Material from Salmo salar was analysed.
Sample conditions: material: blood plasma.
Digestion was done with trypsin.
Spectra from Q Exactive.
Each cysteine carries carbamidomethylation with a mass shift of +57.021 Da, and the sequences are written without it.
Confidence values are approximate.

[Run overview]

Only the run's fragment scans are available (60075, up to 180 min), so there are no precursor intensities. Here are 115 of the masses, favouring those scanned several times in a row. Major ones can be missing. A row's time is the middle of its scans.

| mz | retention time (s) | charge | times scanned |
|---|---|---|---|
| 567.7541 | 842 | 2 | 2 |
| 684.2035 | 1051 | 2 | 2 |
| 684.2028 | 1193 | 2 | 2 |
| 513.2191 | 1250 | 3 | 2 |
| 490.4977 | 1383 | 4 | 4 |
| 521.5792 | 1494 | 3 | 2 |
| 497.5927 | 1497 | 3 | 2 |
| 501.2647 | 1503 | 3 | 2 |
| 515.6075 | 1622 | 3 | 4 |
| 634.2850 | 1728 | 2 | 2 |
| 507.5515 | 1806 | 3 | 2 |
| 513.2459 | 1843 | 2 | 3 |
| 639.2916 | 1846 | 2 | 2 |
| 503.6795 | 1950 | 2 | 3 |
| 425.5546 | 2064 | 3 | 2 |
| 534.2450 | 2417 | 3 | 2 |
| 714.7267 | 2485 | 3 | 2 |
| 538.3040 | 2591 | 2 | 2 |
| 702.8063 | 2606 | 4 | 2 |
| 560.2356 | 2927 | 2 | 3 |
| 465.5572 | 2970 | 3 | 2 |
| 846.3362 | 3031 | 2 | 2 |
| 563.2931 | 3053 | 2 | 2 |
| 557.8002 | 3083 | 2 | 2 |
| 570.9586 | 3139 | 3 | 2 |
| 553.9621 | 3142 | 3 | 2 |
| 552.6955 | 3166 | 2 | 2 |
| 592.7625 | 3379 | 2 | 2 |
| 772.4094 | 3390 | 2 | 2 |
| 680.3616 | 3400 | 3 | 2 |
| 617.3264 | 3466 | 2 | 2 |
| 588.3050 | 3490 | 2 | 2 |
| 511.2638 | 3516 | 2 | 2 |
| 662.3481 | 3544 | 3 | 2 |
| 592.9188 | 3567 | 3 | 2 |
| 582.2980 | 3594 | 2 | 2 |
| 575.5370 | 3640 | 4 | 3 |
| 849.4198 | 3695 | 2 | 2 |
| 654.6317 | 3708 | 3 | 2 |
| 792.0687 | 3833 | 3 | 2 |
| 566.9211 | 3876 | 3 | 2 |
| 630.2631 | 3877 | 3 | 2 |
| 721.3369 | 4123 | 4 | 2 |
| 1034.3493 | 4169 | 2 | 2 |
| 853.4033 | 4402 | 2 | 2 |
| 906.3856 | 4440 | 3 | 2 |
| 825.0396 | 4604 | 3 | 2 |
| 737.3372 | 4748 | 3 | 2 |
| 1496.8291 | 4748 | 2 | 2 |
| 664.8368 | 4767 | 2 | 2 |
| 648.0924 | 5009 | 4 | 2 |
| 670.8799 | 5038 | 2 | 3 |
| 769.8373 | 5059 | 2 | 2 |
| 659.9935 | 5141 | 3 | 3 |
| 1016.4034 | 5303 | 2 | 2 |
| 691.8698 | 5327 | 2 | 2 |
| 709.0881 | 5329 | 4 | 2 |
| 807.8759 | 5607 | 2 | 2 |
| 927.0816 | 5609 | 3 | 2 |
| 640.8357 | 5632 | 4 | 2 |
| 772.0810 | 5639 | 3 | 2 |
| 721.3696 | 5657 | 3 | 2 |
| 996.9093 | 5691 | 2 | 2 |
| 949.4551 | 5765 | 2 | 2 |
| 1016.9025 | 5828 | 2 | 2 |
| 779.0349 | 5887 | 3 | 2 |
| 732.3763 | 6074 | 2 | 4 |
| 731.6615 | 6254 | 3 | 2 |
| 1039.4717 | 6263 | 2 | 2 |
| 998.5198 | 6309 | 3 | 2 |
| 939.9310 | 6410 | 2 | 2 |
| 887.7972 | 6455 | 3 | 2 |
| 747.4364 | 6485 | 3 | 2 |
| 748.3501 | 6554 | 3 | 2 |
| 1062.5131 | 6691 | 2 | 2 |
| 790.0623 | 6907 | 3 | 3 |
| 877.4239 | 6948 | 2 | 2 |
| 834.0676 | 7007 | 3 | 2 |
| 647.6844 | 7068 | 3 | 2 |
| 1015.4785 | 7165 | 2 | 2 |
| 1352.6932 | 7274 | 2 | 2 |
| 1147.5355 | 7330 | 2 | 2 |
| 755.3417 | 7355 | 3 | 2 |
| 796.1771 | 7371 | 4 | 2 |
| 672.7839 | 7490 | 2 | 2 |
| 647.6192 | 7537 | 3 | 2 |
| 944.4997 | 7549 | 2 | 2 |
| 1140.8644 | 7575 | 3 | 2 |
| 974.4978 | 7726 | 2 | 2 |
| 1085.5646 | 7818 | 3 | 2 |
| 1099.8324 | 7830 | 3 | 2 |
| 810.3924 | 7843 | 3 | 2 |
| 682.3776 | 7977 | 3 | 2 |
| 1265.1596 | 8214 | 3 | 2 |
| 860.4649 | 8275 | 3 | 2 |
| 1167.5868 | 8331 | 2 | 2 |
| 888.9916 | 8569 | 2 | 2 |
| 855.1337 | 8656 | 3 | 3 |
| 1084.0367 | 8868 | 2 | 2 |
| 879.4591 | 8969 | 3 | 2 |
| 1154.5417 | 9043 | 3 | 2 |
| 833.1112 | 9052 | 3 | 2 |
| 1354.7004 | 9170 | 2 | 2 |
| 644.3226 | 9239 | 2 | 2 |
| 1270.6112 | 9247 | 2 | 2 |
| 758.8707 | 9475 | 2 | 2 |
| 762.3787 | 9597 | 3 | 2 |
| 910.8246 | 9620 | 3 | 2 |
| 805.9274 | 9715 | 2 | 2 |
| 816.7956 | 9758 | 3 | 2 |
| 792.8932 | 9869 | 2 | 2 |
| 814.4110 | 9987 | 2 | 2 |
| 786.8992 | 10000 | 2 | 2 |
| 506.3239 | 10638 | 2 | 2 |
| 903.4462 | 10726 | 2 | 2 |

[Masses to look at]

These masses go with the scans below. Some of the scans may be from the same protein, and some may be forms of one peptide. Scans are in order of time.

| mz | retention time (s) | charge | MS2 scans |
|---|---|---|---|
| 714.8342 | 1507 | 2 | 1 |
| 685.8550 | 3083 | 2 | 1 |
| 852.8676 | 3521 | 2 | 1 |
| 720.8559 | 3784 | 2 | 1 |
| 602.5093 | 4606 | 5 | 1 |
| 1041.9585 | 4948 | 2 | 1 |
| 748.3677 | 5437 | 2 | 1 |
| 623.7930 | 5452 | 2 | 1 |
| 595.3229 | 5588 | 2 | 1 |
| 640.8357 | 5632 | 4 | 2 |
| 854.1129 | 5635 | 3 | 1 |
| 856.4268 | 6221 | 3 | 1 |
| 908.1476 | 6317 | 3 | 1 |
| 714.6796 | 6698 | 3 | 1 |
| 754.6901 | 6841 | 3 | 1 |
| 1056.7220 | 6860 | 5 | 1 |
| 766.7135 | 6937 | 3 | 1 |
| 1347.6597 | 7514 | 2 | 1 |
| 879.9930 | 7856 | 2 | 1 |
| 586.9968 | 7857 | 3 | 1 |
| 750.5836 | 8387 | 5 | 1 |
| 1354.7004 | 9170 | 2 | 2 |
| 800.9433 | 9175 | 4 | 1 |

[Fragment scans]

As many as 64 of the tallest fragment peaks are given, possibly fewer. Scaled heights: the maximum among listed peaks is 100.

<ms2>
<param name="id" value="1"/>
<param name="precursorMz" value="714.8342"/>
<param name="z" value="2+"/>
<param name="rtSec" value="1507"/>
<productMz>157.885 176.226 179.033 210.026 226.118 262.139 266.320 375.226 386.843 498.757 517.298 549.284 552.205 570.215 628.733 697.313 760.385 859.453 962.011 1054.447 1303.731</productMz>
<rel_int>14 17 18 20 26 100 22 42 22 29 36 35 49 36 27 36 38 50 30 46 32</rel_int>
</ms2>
Top hit: ESDTHVQDAALDK (99%)
Source protein: Transcobalamin-2 (TCO2, C0H8M3)
Matched peaks: 262.14 y2; 375.23 y3; 517.30 y5; 760.39 y7; 859.45 y8; 498.76 y9²⁺; 549.28 y10²⁺; 570.22 b5; 1054.45 b10; 552.21 b5-H2O

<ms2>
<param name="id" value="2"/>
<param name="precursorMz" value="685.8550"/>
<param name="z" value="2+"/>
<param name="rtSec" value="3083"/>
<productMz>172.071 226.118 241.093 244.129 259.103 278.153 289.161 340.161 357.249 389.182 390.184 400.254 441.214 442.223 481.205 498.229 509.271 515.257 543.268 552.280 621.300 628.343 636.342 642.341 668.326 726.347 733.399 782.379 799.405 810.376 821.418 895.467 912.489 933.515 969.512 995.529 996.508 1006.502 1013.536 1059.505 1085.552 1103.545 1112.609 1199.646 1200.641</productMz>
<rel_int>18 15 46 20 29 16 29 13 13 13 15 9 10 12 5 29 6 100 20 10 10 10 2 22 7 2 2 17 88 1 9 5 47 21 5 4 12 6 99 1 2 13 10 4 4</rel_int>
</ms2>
Top hit: GNSVTINGLPENR (99%)
Source protein: Pentraxin family member (CRP, B5X672)
Matched peaks: 289.16 y2; 515.26 y4; 628.34 y5; 799.41 y7; 912.49 y8; 1013.54 y9; 1112.61 y10; 1199.65 y11; 172.07 b2; 259.10 b3; 498.23 y4-NH3; 782.38 y7-NH3; 895.47 y8-NH3; 995.53 y9-H2O; 996.51 y9-NH3; 241.09 b3-H2O; 340.16 b4-H2O; 441.21 b5-H2O; 726.35 b8-NH3; 1200.64 y11+i

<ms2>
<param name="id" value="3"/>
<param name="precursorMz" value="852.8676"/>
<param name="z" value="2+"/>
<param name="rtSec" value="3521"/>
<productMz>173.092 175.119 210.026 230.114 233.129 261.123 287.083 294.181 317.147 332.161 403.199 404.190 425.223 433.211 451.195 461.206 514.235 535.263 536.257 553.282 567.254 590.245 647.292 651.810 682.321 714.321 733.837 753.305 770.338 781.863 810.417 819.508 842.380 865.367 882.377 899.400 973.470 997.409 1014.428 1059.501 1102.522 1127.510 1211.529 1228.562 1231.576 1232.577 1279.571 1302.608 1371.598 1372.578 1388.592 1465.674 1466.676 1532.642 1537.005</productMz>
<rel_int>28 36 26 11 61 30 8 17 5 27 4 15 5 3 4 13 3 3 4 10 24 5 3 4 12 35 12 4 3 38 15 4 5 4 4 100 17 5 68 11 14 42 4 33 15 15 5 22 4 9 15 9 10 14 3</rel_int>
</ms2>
Top hit: TAGSCTLDGQFYNDR (99%)
Source protein: Collagen alpha-1(I) chain (LOC106600852, A0A1S3R8F9)
Matched peaks: 175.12 y1; 404.19 y3; 567.25 y4; 714.32 y5; 842.38 y6; 899.40 y7; 1014.43 y8; 1127.51 y9; 1228.56 y10; 1388.59 y11; 1532.64 y13; 173.09 b2; 230.11 b3; 317.15 b4; 882.38 y7-NH3; 997.41 y8-NH3; 1211.53 y10-NH3

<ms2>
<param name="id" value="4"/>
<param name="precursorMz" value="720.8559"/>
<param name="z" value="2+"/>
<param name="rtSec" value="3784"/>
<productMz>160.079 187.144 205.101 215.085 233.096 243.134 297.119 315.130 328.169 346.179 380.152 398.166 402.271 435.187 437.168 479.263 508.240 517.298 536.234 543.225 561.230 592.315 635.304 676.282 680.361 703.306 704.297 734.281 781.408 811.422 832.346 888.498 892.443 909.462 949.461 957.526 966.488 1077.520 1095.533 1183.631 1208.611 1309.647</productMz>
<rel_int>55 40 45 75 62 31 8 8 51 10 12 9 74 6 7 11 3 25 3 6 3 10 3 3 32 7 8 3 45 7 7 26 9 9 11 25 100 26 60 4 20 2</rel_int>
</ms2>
Top hit: MTIEGQTYDGVVK (99%)
Source protein: Inter-alpha-trypsin inhibitor heavy chain H3 isoform X1 (LOC106565161, A0A1S3L906)
Matched peaks: 402.27 y4; 517.30 y5; 680.36 y6; 781.41 y7; 909.46 y8; 966.49 y9; 1095.53 y10; 1208.61 y11; 233.10 b2; 346.18 b3; 892.44 y8-NH3; 949.46 y9-NH3; 1077.52 y10-H2O; 215.09 b2-H2O; 328.17 b3-H2O; 205.10 a2; 243.13 int. IE; 297.12 int. EGQ-H2O; 315.13 int. EGQ; 435.19 int. YDGV; 437.17 int. TYDG

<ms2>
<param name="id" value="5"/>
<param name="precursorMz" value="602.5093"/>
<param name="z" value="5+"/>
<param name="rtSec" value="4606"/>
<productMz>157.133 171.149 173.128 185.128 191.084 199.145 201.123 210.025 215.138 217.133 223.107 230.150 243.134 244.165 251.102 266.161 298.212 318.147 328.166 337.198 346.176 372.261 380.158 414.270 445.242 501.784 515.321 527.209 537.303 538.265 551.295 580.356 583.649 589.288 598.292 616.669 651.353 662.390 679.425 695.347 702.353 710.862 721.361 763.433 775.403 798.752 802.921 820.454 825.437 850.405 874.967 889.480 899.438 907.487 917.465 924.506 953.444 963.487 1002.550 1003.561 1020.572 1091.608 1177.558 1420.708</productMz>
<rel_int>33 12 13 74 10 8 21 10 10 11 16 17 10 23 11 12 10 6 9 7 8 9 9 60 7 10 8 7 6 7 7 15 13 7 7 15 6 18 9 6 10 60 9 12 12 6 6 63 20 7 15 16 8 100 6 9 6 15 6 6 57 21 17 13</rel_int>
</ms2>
Top hit: YSFVTPFTSMVVTKPQGEDSQVAHKPK (90%)
Source protein: Inter-alpha-trypsin inhibitor heavy chain H3 isoform X1 (LOC106565161, A0A1S3L906)
Matched peaks: 244.17 y2; 372.26 y3; 580.36 y5; 679.43 y6; 1420.71 y13; 710.86 y13²⁺; 825.44 y15²⁺; 874.97 y16²⁺; 583.65 y16³⁺; 924.51 y17²⁺; 616.67 y17³⁺; 251.10 b2; 598.29 b5; 695.35 b6; 662.39 y6-NH3; 702.35 y13-NH3²⁺; 380.16 b3-H2O; 223.11 a2; 318.15 int. SMV; 328.17 int. TPF-H2O; 337.20 int. AHK; 346.18 int. TPF; 445.24 int. FVTP; 527.21 int. PQGED

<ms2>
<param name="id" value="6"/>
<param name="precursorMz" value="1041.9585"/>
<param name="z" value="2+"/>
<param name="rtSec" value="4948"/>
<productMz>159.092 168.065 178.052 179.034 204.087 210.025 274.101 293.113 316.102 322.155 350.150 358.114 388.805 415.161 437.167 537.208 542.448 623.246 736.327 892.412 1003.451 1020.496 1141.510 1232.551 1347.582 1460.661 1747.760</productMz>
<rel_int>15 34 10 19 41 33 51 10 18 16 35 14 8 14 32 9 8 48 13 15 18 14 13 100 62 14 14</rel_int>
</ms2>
Top hit: SGEYWIDPDQGCTQDAIK (90%)
Source protein: Collagen alpha-1(I) chain (LOC106600852, A0A1S3R8F9)
Matched peaks: 892.41 y8; 1020.50 y9; 1232.55 y11; 1347.58 y12; 1460.66 y13; 274.10 b3; 437.17 b4; 623.25 b5; 736.33 b6; 1003.45 y9-NH3; 293.11 int. EY; 322.16 int. YW-CO; 350.15 int. YW; 159.09 imm W

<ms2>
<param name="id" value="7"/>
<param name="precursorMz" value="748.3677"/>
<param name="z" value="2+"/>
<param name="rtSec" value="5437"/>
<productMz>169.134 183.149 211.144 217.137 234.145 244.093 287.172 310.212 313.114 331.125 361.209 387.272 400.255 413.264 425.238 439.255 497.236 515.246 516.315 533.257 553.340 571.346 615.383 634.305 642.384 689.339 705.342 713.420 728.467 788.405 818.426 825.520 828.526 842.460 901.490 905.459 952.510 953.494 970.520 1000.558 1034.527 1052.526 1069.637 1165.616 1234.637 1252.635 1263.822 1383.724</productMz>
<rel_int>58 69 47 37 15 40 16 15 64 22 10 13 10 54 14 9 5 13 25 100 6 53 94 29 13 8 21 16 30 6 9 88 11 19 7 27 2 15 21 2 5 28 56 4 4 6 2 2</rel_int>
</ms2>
Top hit: DQSLFSLATPSDSK (99%)
Source protein: Pentraxin family member (CRP, B5X672)
Matched peaks: 234.15 y2; 533.26 y5; 634.31 y6; 705.34 y7; 818.43 y8; 905.46 y9; 1052.53 y10; 1165.62 y11; 1252.64 y12; 244.09 b2; 331.13 b3; 515.25 y5-H2O; 1234.64 y12-H2O; 313.11 b3-H2O
Likely interfering peptide: IGSGLVQEAAPLVDK (2+, m/z 748.92): 361.21 y3; 571.35 y5; 642.38 y6; 713.42 y7; 842.46 y8; 970.52 y9

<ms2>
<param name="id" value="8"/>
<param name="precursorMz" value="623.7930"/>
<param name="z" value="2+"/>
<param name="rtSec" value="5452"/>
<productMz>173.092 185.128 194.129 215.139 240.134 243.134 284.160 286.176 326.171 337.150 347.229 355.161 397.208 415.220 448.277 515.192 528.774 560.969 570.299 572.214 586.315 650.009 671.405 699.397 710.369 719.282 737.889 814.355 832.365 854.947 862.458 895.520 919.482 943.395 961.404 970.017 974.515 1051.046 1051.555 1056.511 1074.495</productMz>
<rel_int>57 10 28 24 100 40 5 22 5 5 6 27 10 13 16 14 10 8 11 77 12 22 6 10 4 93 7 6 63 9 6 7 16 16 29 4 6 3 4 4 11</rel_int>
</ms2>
Top hit: TALEGQEDIEAA (65%)
Source protein: Ubiquitin domain-containing protein 1 isoform X1 (ubtd1a, A0A1S3RV62), if the peptide is right
Matched peaks: 832.37 y8; 961.40 y9; 1074.50 y10; 173.09 b2; 286.18 b3; 415.22 b4; 814.36 y8-H2O; 943.40 y9-H2O; 397.21 b4-H2O

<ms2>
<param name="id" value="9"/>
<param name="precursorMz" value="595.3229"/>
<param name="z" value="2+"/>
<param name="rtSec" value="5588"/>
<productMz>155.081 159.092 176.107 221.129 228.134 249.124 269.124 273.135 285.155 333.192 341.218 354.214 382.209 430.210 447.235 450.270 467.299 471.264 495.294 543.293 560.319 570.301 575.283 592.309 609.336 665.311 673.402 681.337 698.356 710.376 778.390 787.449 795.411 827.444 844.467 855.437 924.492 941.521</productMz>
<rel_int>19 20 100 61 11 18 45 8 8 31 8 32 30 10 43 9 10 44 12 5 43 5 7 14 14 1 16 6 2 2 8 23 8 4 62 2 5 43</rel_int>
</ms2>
Top hit: FTPGNILNWK (99%)
Source protein: Pentraxin family member (CRP, B5X672)
Matched peaks: 333.19 y2; 447.24 y3; 560.32 y4; 673.40 y5; 787.45 y6; 844.47 y7; 941.52 y8; 471.26 y8²⁺; 249.12 b2; 430.21 y3-NH3; 543.29 y4-NH3; 827.44 y7-NH3; 924.49 y8-NH3; 221.13 a2; 155.08 int. PG; 228.13 int. NI; 269.12 int. PGN; 285.16 int. GNI; 341.22 int. NIL; 382.21 int. PGNI; 495.29 int. PGNIL; 609.34 int. PGNILN; 159.09 imm W

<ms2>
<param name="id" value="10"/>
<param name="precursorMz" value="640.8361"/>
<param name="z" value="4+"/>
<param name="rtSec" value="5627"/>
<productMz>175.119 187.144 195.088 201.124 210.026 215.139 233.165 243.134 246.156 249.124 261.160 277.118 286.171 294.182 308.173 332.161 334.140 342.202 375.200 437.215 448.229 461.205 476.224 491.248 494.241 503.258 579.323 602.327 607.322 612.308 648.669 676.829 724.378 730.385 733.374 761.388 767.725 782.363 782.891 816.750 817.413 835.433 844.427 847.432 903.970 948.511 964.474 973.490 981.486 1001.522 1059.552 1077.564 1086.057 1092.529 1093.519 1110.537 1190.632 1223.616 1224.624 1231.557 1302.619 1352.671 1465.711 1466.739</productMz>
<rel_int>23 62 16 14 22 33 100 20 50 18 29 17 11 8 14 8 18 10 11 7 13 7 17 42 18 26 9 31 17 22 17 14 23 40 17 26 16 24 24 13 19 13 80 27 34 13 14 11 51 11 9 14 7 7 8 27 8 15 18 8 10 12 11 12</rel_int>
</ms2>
Top hit: IFEGLGHLEVLELEHNQVQEAR (99%)
Source protein: Insulin-like growth factor-binding protein complex acid labile subunit (LOC106607361, A0A1S3S5X3)
Matched peaks: 175.12 y1; 246.16 y2; 375.20 y3; 503.26 y4; 602.33 y5; 730.39 y6; 844.43 y7; 981.49 y8; 491.25 y8²⁺; 1110.54 y9; 1223.62 y10; 612.31 y10²⁺; 1352.67 y11; 676.83 y11²⁺; 733.37 y12²⁺; 847.43 y14²⁺; 903.97 y15²⁺; 648.67 y16³⁺; 1086.06 y19²⁺; 724.38 y19³⁺; 261.16 b2; 1092.53 y9-H2O; 1077.56 b10-H2O; 233.17 a2; 195.09 int. GH; 215.14 int. LE-CO; 243.13 int. LE; 249.12 int. FE-CO; 277.12 int. FE; 308.17 int. LGH; 334.14 int. FEG; 342.20 int. LEV; 437.22 int. GHLE; 1224.62 y10+i

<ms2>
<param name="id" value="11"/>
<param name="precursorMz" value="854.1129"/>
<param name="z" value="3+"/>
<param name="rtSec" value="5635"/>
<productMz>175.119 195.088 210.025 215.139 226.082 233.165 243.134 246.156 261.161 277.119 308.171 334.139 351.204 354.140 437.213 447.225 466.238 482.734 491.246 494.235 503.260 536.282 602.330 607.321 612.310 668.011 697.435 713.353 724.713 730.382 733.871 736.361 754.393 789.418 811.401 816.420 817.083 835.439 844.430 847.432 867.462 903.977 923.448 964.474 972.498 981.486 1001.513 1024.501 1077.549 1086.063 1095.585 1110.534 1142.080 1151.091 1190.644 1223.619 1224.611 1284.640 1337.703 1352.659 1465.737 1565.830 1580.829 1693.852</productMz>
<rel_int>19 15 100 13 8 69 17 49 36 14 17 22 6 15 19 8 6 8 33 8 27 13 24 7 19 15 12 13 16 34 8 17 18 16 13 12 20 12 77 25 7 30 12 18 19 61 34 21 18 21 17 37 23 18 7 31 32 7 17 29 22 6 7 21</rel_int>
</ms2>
Same neutral mass as scan 10, at another charge and at about the same time. Shared peaks include that scan's y8²⁺, y9, y10, y10²⁺, y11, y14²⁺, y15²⁺ and y19²⁺.
Top hit: IFEGLGHLEVLELEHNQVQEAR (99%)
Source protein: Insulin-like growth factor-binding protein complex acid labile subunit (LOC106607361, A0A1S3S5X3)
Matched peaks: 175.12 y1; 246.16 y2; 503.26 y4; 602.33 y5; 730.38 y6; 844.43 y7; 981.49 y8; 491.25 y8²⁺; 1110.53 y9; 1223.62 y10; 612.31 y10²⁺; 1352.66 y11; 1465.74 y12; 1693.85 y14; 847.43 y14²⁺; 903.98 y15²⁺; 972.50 y16²⁺; 1086.06 y19²⁺; 816.42 y21³⁺; 261.16 b2; 447.23 b4; 754.39 b7; 867.46 b8; 1095.59 b10; 1337.70 b12; 713.35 y6-NH3; 964.47 y8-NH3; 482.73 y8-NH3²⁺; 1077.55 y19-NH3²⁺; 1142.08 y20-NH3²⁺; 1190.64 b11-H2O; 233.17 a2; 195.09 int. GH; 215.14 int. LE-CO; 243.13 int. LE; 277.12 int. FE; 308.17 int. LGH; 334.14 int. FEG; 437.21 int. GHLE; 494.24 int. LEHN

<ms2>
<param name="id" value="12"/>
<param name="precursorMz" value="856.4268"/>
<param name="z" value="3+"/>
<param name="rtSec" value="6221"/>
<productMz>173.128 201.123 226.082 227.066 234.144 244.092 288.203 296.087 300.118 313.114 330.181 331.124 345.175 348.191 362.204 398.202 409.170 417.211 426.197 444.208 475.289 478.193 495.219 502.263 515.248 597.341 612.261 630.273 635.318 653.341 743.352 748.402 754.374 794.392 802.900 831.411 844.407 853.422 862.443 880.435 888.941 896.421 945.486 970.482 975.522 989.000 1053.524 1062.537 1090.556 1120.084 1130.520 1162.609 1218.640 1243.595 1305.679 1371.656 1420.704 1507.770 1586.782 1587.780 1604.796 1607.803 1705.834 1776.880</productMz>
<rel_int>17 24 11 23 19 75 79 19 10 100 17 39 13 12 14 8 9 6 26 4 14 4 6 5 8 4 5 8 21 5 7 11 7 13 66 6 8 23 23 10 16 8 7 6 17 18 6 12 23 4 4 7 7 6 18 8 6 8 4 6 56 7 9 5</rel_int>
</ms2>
Compared with scan 7, this peptide measures about 1071.54 Da heavier. Recurring here: scan 7's b2, b3 and y2. Moved by the same mass: scan 7's y5 to 1604.80 (y14 here), y7 to 1776.88 (y16 here).
Top hit: DQSLFSLATPSDSKDINLCLQSK (99%)
Source protein: Pentraxin family member (CRP, B5X672)
Matched peaks: 234.14 y2; 362.20 y3; 475.29 y4; 635.32 y5; 748.40 y6; 975.52 y8; 1090.56 y9; 1218.64 y10; 1305.68 y11; 653.34 y11²⁺; 1420.70 y12; 754.37 y13²⁺; 1604.80 y14; 802.90 y14²⁺; 1776.88 y16; 888.94 y16²⁺; 945.49 y17²⁺; 989.00 y18²⁺; 1062.54 y19²⁺; 244.09 b2; 331.12 b3; 444.21 b4; 1705.83 b16; 853.42 b16²⁺; 345.18 y3-NH3; 1586.78 y14-H2O; 1587.78 y14-NH3; 794.39 y14-NH3²⁺; 880.44 y16-NH3²⁺; 1053.52 y19-H2O²⁺; 226.08 b2-H2O; 227.07 b2-NH3; 313.11 b3-H2O; 426.20 b4-H2O; 173.13 int. SL-CO; 201.12 int. SL; 300.12 int. PSD; 330.18 int. SLF-H2O; 348.19 int. SLF; 515.25 int. PSDSK; 630.27 int. PSDSKD

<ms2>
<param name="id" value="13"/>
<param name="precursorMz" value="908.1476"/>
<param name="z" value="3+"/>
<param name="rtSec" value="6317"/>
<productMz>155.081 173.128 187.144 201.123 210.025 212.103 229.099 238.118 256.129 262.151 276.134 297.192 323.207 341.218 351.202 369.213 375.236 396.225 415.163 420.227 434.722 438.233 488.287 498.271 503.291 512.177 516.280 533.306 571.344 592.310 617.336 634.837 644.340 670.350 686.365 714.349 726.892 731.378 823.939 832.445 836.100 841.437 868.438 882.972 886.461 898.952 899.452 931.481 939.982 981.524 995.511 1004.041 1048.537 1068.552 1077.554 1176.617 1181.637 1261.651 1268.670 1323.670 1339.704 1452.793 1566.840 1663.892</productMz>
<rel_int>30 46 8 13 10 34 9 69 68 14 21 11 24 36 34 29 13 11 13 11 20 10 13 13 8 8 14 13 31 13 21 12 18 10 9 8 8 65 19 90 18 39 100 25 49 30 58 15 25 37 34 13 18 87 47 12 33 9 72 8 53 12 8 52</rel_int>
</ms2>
Top hit: SLPGTIFQNTPNLASLSLHNNQLSR (99%)
Source protein: Insulin-like growth factor-binding protein complex acid labile subunit (LOC106607361, A0A1S3S5X3)
Matched peaks: 262.15 y2; 375.24 y3; 503.29 y4; 617.34 y5; 731.38 y6; 868.44 y7; 434.72 y7²⁺; 981.52 y8; 1068.55 y9; 1181.64 y10; 1268.67 y11; 634.84 y11²⁺; 1339.70 y12; 670.35 y12²⁺; 1452.79 y13; 726.89 y13²⁺; 1566.84 y14; 1663.89 y15; 832.45 y15²⁺; 882.97 y16²⁺; 939.98 y17²⁺; 1077.55 y19²⁺; 1261.65 y23²⁺; 841.44 y23³⁺; 201.12 b2; 714.35 y6-NH3; 823.94 y15-NH3²⁺; 931.48 y17-NH3²⁺; 995.51 y18-NH3²⁺; 438.23 b5-H2O; 173.13 a2; 155.08 int. PG; 212.10 int. PN; 238.12 int. PGT-H2O; 256.13 int. PGT; 276.13 int. FQ; 369.21 int. LPGT; 396.23 int. PNLA; 516.28 int. PGTIF; 644.34 int. PGTIFQ

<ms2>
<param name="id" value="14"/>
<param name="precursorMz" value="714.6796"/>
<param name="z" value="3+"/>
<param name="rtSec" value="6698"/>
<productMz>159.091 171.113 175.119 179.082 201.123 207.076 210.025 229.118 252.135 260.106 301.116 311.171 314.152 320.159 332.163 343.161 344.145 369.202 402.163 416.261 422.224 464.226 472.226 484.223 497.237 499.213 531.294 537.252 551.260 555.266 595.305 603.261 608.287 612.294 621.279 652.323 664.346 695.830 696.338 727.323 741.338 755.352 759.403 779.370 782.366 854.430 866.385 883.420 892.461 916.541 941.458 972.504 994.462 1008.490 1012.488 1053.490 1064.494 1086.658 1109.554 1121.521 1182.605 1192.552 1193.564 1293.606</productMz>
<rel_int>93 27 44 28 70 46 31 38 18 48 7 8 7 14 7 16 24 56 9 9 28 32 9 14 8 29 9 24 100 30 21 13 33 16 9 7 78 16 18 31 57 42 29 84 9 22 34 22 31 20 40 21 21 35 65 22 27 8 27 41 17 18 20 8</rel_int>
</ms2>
Top hit: MGTSIM(+15.99)LPTAGGDLDISSAMR at M+2 (85%) / M(+15.99)GTSIMLPTAGGDLDISSAMR at M+2 (10%)
Same sequence; the site is what is uncertain.
Source protein: Lipocalin (LIPO, B5XGC5)
Matched peaks (first sequence): 175.12 y1; 464.23 y4; 551.26 y5; 664.35 y6; 779.37 y7; 892.46 y8; 1064.49 y10; 1121.52 y11; 1192.55 y12; 1293.61 y13; 695.83 y14²⁺; 472.23 b5-H2O; 301.12 int. AGGD; 343.16 int. GGDL; 344.15 int. DLD; 499.21 int. PTAGGD; 696.34 y14²⁺+i; 1193.56 y12+i

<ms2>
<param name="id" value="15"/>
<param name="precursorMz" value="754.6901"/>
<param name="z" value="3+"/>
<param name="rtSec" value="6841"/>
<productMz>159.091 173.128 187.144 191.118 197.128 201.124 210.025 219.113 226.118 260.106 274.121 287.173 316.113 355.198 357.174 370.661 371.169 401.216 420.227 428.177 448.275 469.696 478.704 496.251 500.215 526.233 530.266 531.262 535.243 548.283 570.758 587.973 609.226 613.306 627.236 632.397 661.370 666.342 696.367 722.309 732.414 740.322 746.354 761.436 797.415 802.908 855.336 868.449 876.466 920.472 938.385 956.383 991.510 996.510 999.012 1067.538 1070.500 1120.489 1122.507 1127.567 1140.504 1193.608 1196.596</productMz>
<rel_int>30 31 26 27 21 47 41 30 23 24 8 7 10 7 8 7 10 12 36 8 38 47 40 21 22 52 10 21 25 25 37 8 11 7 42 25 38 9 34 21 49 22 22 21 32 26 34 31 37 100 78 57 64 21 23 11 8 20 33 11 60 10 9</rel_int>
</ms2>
Top hit: HEASDSIDTLAMAGMALQCLK (99%)
Source protein: Transcobalamin-2 (TCO2, C0H8M3)
Matched peaks: 420.23 y3; 548.28 y4; 661.37 y5; 732.41 y6; 920.47 y8; 991.51 y9; 496.25 y9²⁺; 627.24 b6; 740.32 b7; 370.66 b7²⁺; 855.34 b8; 428.18 b8²⁺; 956.38 b9; 478.70 b9²⁺; 535.24 b10²⁺; 1140.50 b11; 570.76 b11²⁺; 531.26 y4-NH3; 609.23 b6-H2O; 722.31 b7-H2O; 938.39 b9-H2O; 469.70 b9-H2O²⁺; 526.23 b10-H2O²⁺; 1122.51 b11-H2O; 173.13 int. SI-CO; 201.12 int. SI; 260.11 int. MAG; 274.12 int. CL

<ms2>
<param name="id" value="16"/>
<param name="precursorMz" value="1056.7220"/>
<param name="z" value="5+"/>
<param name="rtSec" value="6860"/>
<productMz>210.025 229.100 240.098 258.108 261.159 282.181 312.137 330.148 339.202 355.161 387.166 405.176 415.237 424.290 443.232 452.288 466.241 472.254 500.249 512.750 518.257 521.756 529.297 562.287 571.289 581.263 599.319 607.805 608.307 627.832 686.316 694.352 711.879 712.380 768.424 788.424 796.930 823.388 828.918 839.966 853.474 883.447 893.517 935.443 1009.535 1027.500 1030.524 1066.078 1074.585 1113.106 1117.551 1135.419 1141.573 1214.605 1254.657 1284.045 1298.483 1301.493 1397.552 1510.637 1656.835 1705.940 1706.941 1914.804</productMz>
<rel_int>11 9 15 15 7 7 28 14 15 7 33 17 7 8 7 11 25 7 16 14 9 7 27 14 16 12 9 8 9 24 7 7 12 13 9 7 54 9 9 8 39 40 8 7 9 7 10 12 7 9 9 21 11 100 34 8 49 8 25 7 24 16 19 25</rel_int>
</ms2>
Top hit: not identified

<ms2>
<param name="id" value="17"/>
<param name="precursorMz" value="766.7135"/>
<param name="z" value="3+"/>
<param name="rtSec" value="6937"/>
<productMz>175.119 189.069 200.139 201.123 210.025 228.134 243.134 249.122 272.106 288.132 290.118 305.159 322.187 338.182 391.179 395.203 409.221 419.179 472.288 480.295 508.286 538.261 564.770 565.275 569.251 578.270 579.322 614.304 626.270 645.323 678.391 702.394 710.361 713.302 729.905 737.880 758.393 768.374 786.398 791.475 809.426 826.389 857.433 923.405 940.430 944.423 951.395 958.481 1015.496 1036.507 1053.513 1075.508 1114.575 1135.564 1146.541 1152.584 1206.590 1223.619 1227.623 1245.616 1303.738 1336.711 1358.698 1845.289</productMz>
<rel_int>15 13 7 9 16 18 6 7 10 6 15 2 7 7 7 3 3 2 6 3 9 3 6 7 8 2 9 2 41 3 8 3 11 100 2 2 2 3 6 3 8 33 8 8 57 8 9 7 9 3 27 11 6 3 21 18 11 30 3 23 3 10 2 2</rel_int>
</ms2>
Top hit: MGTFMGLSHLAVINLSGSCFR (99%)
Source protein: Insulin-like growth factor-binding protein complex acid labile subunit (LOC106607361, A0A1S3S5X3)
Matched peaks: 175.12 y1; 322.19 y2; 569.25 y4; 626.27 y5; 713.30 y6; 826.39 y7; 940.43 y8; 1053.51 y9; 1152.58 y10; 1223.62 y11; 1336.71 y12; 189.07 b2; 290.12 b3; 1075.51 b10; 538.26 b10²⁺; 1146.54 b11; 1245.62 b12; 1358.70 b13; 305.16 y2-NH3; 923.41 y8-NH3; 1135.56 y10-NH3; 1206.59 y11-NH3; 857.43 y16-NH3²⁺; 272.11 b3-H2O; 419.18 b4-H2O; 944.42 b9-H2O; 564.77 b11-H2O²⁺; 614.30 b12-H2O²⁺; 200.14 int. IN-CO; 201.12 int. LS; 228.13 int. IN; 249.12 int. TF; 338.18 int. LSH; 395.20 int. GLSH; 409.22 int. SHLA; 565.28 b11-H2O²⁺+i

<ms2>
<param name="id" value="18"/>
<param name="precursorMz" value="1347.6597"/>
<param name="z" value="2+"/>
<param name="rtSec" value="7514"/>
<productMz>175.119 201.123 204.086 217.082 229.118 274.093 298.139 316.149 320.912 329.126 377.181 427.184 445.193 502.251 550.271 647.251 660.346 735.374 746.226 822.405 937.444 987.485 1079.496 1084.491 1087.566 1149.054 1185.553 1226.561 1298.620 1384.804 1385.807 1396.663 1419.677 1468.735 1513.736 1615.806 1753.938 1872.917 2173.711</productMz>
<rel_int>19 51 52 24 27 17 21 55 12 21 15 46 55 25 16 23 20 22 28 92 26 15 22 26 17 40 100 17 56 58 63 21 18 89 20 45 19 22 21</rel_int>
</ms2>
Top hit: ILGDLAEDDHFGLITFDSSVSTWR (90%)
Source protein: Inter-alpha-trypsin inhibitor heavy chain H3 isoform X1 (LOC106565161, A0A1S3L906)
Matched peaks: 175.12 y1; 735.37 y6; 822.41 y7; 937.44 y8; 1084.49 y9; 1185.55 y10; 1298.62 y11; 1468.74 y13; 1615.81 y14; 1079.50 b10; 1226.56 b11; 1396.66 b13; 1872.92 b17; 201.12 int. DL-CO; 229.12 int. DL

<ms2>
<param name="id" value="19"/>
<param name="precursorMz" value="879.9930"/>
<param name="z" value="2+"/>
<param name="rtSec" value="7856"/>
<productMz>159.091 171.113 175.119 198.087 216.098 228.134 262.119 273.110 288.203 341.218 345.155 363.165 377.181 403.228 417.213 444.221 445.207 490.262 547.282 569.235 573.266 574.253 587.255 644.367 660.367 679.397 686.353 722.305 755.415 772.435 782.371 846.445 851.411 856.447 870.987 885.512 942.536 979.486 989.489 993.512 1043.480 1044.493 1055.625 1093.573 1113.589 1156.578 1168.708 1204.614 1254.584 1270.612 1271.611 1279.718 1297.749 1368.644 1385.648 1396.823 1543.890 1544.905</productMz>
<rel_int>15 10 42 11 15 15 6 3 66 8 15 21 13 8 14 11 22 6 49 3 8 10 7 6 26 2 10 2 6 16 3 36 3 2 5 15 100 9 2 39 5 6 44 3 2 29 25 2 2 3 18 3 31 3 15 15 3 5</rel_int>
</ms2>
Top hit: QSFVELLGLQQLDLR (99%)
Source protein: Insulin-like growth factor-binding protein complex acid labile subunit (LOC106607361, A0A1S3S5X3)
Matched peaks: 175.12 y1; 288.20 y2; 403.23 y3; 644.37 y5; 772.44 y6; 885.51 y7; 942.54 y8; 1055.63 y9; 1168.71 y10; 1297.75 y11; 1396.82 y12; 1543.89 y13; 216.10 b2; 363.17 b3; 755.42 y6-NH3; 1279.72 y11-H2O; 198.09 b2-H2O; 345.16 b3-H2O; 444.22 b4-H2O; 445.21 b4-NH3; 573.27 b5-H2O; 574.25 b5-NH3; 686.35 b6-H2O; 856.45 b8-H2O; 870.99 p-H2O²⁺; 171.11 int. LG; 1544.91 y13+i

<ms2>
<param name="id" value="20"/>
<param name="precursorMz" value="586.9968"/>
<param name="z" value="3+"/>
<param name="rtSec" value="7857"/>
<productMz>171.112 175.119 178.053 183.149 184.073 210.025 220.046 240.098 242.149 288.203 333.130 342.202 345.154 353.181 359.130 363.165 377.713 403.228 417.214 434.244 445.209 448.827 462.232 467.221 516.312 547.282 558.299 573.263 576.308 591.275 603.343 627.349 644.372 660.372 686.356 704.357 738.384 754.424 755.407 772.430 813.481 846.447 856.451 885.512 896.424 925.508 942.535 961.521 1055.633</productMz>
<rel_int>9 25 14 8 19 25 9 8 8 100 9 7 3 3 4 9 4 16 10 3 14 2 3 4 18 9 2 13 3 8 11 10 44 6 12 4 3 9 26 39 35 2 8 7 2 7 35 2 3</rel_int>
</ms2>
Same neutral mass as scan 19, in a different charge state and at about the same time. The peaks in common include that scan's b3, y1, y2, y3, y5, y6, y7 and y8.
Top hit: QSFVELLGLQQLDLR (99%)
Source protein: Insulin-like growth factor-binding protein complex acid labile subunit (LOC106607361, A0A1S3S5X3)
Matched peaks: 175.12 y1; 288.20 y2; 403.23 y3; 516.31 y4; 644.37 y5; 772.43 y6; 885.51 y7; 942.54 y8; 363.17 b3; 462.23 b4; 591.28 b5; 704.36 b6; 627.35 y5-NH3; 754.42 y6-H2O; 755.41 y6-NH3; 377.71 y6-H2O²⁺; 925.51 y8-NH3; 345.15 b3-H2O; 445.21 b4-NH3; 573.26 b5-H2O; 686.36 b6-H2O; 856.45 b8-H2O; 171.11 int. LG; 242.15 int. LQ; 342.20 int. VEL

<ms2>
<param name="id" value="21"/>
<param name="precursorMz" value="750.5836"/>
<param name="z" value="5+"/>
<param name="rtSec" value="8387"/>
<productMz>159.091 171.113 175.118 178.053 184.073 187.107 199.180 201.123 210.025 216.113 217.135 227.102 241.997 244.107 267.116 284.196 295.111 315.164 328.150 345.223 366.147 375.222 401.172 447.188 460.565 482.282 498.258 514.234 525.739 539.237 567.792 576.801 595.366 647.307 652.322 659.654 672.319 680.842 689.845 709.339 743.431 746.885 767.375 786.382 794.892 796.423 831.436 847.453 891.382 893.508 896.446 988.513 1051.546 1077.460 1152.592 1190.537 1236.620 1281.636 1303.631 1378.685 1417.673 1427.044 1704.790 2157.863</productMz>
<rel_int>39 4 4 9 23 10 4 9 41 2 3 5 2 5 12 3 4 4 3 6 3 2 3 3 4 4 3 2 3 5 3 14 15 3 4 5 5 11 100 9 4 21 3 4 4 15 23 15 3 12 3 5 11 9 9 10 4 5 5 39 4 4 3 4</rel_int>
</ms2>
Top hit: M(+15.99)FAGLSHMWLLNLGWNSLAVLPETGFHDLHGLR (98%)
Source protein: a variant or close relative of Insulin-like growth factor-binding protein complex acid labile subunit (LOC106607361, A0A1S3S5X3)
Matched peaks: 175.12 y1; 345.22 y3; 482.28 y4; 595.37 y5; 847.45 y7; 1051.55 y9; 1152.59 y10; 576.80 y10²⁺; 1281.64 y11; 1378.69 y12; 689.85 y12²⁺; 831.44 y15²⁺; 988.51 y18²⁺; 295.11 b2; 366.15 b3; 891.38 b8; 1077.46 b9; 539.24 b9²⁺; 1190.54 b10; 1303.63 b11; 652.32 b11²⁺; 1417.67 b12; 709.34 b12²⁺; 567.79 y10-H2O²⁺; 680.84 y12-H2O²⁺; 267.12 a2; 171.11 int. GL; 201.12 int. LS; 216.11 int. GW-CO; 227.10 int. PE; 244.11 int. GW; 284.20 int. LAV; 315.16 int. NSL; 328.15 int. PET; 159.09 imm W

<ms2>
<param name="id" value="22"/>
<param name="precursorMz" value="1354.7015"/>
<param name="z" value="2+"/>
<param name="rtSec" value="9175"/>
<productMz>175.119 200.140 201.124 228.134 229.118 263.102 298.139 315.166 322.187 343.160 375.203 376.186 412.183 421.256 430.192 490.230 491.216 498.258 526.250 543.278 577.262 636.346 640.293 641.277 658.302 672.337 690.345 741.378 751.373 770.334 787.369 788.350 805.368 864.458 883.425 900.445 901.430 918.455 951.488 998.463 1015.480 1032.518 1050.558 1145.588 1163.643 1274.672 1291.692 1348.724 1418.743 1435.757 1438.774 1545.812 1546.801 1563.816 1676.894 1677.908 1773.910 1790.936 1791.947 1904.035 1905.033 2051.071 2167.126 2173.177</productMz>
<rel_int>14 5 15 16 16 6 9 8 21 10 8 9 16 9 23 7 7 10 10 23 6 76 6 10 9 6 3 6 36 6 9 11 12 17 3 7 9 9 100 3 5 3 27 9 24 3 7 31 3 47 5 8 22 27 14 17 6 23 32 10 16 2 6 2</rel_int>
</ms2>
Top hit: DLSNLDFLNLQSGQLVSLDSQVFR (99%)
Source protein: Insulin-like growth factor-binding protein complex acid labile subunit (LOC106607361, A0A1S3S5X3)
Matched peaks: 175.12 y1; 322.19 y2; 421.26 y3; 636.35 y5; 751.37 y6; 864.46 y7; 951.49 y8; 1050.56 y9; 1163.64 y10; 1291.69 y11; 1348.72 y12; 1435.76 y13; 1563.82 y14; 1676.89 y15; 1790.94 y16; 1904.04 y17; 2051.07 y18; 229.12 b2; 430.19 b4; 543.28 b5; 658.30 b6; 805.37 b7; 918.46 b8; 1145.59 b10; 1274.67 y11-NH3; 1418.74 y13-NH3; 1545.81 y14-H2O; 1546.80 y14-NH3; 1773.91 y16-NH3; 298.14 b3-H2O; 412.18 b4-H2O; 526.25 b5-NH3; 640.29 b6-H2O; 641.28 b6-NH3; 787.37 b7-H2O; 788.35 b7-NH3; 900.45 b8-H2O; 901.43 b8-NH3; 1015.48 b9-NH3; 201.12 a2; 200.14 int. NL-CO; 228.13 int. NL; 263.10 int. DF; 315.17 int. LSN; 343.16 int. NLD; 375.20 int. FLN; 376.19 int. LDF; 490.23 int. NLDF; 1677.91 y15+i; 1791.95 y16+i; 1905.03 y17+i

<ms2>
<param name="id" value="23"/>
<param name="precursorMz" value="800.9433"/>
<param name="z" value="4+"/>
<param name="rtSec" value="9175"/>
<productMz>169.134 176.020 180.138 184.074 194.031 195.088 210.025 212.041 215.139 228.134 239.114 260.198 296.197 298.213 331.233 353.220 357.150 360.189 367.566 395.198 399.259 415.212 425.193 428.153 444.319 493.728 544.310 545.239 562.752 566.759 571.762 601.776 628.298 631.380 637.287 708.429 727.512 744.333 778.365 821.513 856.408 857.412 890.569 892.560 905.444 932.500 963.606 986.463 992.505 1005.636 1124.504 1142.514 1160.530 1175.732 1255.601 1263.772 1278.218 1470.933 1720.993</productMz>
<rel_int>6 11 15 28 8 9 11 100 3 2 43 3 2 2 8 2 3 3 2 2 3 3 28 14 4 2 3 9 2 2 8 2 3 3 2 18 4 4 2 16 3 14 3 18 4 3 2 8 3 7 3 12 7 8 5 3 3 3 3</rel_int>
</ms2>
Top hit: TYLHNDIESSLVNNQPVVGLLALYTLALK at M+2 (85%)
Source protein: Transcobalamin-2 (TCO2, C0H8M3)
Matched peaks: 260.20 y2; 331.23 y3; 444.32 y4; 708.43 y6; 821.51 y7; 892.56 y8; 1005.64 y9; 1175.73 y11; 1470.93 y14; 744.33 b6; 857.41 b7; 986.46 b8; 493.73 b8²⁺; 1160.53 b10; 360.19 b3-H2O; 1142.51 b10-H2O; 571.76 b10-H2O²⁺; 1255.60 b11-H2O; 628.30 b11-H2O²⁺; 856.41 b15-NH3²⁺; 296.20 int. PVV; 298.21 int. LLA; 353.22 int. PVVG; 357.15 int. NNQ; 399.26 int. TLAL

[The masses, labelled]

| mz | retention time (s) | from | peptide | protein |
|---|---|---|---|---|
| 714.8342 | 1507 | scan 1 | ESDTHVQDAALDK | TCO2 |
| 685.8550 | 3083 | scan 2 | GNSVTINGLPENR | CRP |
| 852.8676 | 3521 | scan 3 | TAGSCTLDGQFYNDR | Collagen alpha-1(I) chain (A0A1S3R8F9) |
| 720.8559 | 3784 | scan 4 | MTIEGQTYDGVVK | Inter-alpha-trypsin inhibitor heavy chain H3 isoform X1 (A0A1S3L906) |
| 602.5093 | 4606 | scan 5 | YSFVTPFTSMVVTKPQGEDSQVAHKPK | Inter-alpha-trypsin inhibitor heavy chain H3 isoform X1 (A0A1S3L906) |
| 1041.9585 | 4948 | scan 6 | SGEYWIDPDQGCTQDAIK | Collagen alpha-1(I) chain (A0A1S3R8F9) |
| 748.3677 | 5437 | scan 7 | DQSLFSLATPSDSK | CRP |
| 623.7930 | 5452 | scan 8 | TALEGQEDIEAA (uncertain) | ubtd1a, if the peptide is right |
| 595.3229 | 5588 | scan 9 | FTPGNILNWK | CRP |
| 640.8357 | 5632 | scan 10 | IFEGLGHLEVLELEHNQVQEAR | Insulin-like growth factor-binding protein complex acid labile subunit (A0A1S3S5X3) |
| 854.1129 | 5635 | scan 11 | IFEGLGHLEVLELEHNQVQEAR | Insulin-like growth factor-binding protein complex acid labile subunit (A0A1S3S5X3) |
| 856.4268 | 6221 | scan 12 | DQSLFSLATPSDSKDINLCLQSK | CRP |
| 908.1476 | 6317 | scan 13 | SLPGTIFQNTPNLASLSLHNNQLSR | Insulin-like growth factor-binding protein complex acid labile subunit (A0A1S3S5X3) |
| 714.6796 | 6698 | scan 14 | MGTSIM(+15.99)LPTAGGDLDISSAMR at M+2 (site uncertain) | LIPO |
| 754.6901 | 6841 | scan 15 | HEASDSIDTLAMAGMALQCLK | TCO2 |
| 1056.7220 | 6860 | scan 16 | no label | - |
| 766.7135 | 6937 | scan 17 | MGTFMGLSHLAVINLSGSCFR | Insulin-like growth factor-binding protein complex acid labile subunit (A0A1S3S5X3) |
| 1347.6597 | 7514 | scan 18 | ILGDLAEDDHFGLITFDSSVSTWR | Inter-alpha-trypsin inhibitor heavy chain H3 isoform X1 (A0A1S3L906) |
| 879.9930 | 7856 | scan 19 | QSFVELLGLQQLDLR | Insulin-like growth factor-binding protein complex acid labile subunit (A0A1S3S5X3) |
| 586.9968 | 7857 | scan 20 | QSFVELLGLQQLDLR | Insulin-like growth factor-binding protein complex acid labile subunit (A0A1S3S5X3) |
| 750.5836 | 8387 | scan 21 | M(+15.99)FAGLSHMWLLNLGWNSLAVLPETGFHDLHGLR | a variant or close relative of Insulin-like growth factor-binding protein complex acid labile subunit (A0A1S3S5X3) |
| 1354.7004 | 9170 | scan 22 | DLSNLDFLNLQSGQLVSLDSQVFR | Insulin-like growth factor-binding protein complex acid labile subunit (A0A1S3S5X3) |
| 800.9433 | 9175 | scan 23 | TYLHNDIESSLVNNQPVVGLLALYTLALK at M+2 | TCO2 |

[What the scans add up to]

- Scans 1, 15 and 23: 3 peptides of Transcobalamin-2 (TCO2, C0H8M3). These scans cover residues 76-104 and 185-218 of its 426 residues.
- Scans 2, 7, 9 and 12: 4 peptides of Pentraxin family member (CRP, B5X672). These scans cover residues 70-92, 101-113 and 203-212 of its 231 residues.
- Scans 3 and 6: 2 peptides of Collagen alpha-1(I) chain (LOC106600852, A0A1S3R8F9). These scans cover residues 29-43 and 1256-1273 of its 1449 residues.
- Scans 4, 5 and 18: 3 peptides of Inter-alpha-trypsin inhibitor heavy chain H3 isoform X1 (LOC106565161, A0A1S3L906). These scans cover residues 81-93, 297-320 and 566-592 of its 908 residues.
- Scans 10, 11, 13, 17, 19, 20, 21 and 22: 6 peptides of Insulin-like growth factor-binding protein complex acid labile subunit (LOC106607361, A0A1S3S5X3) or of its close relatives.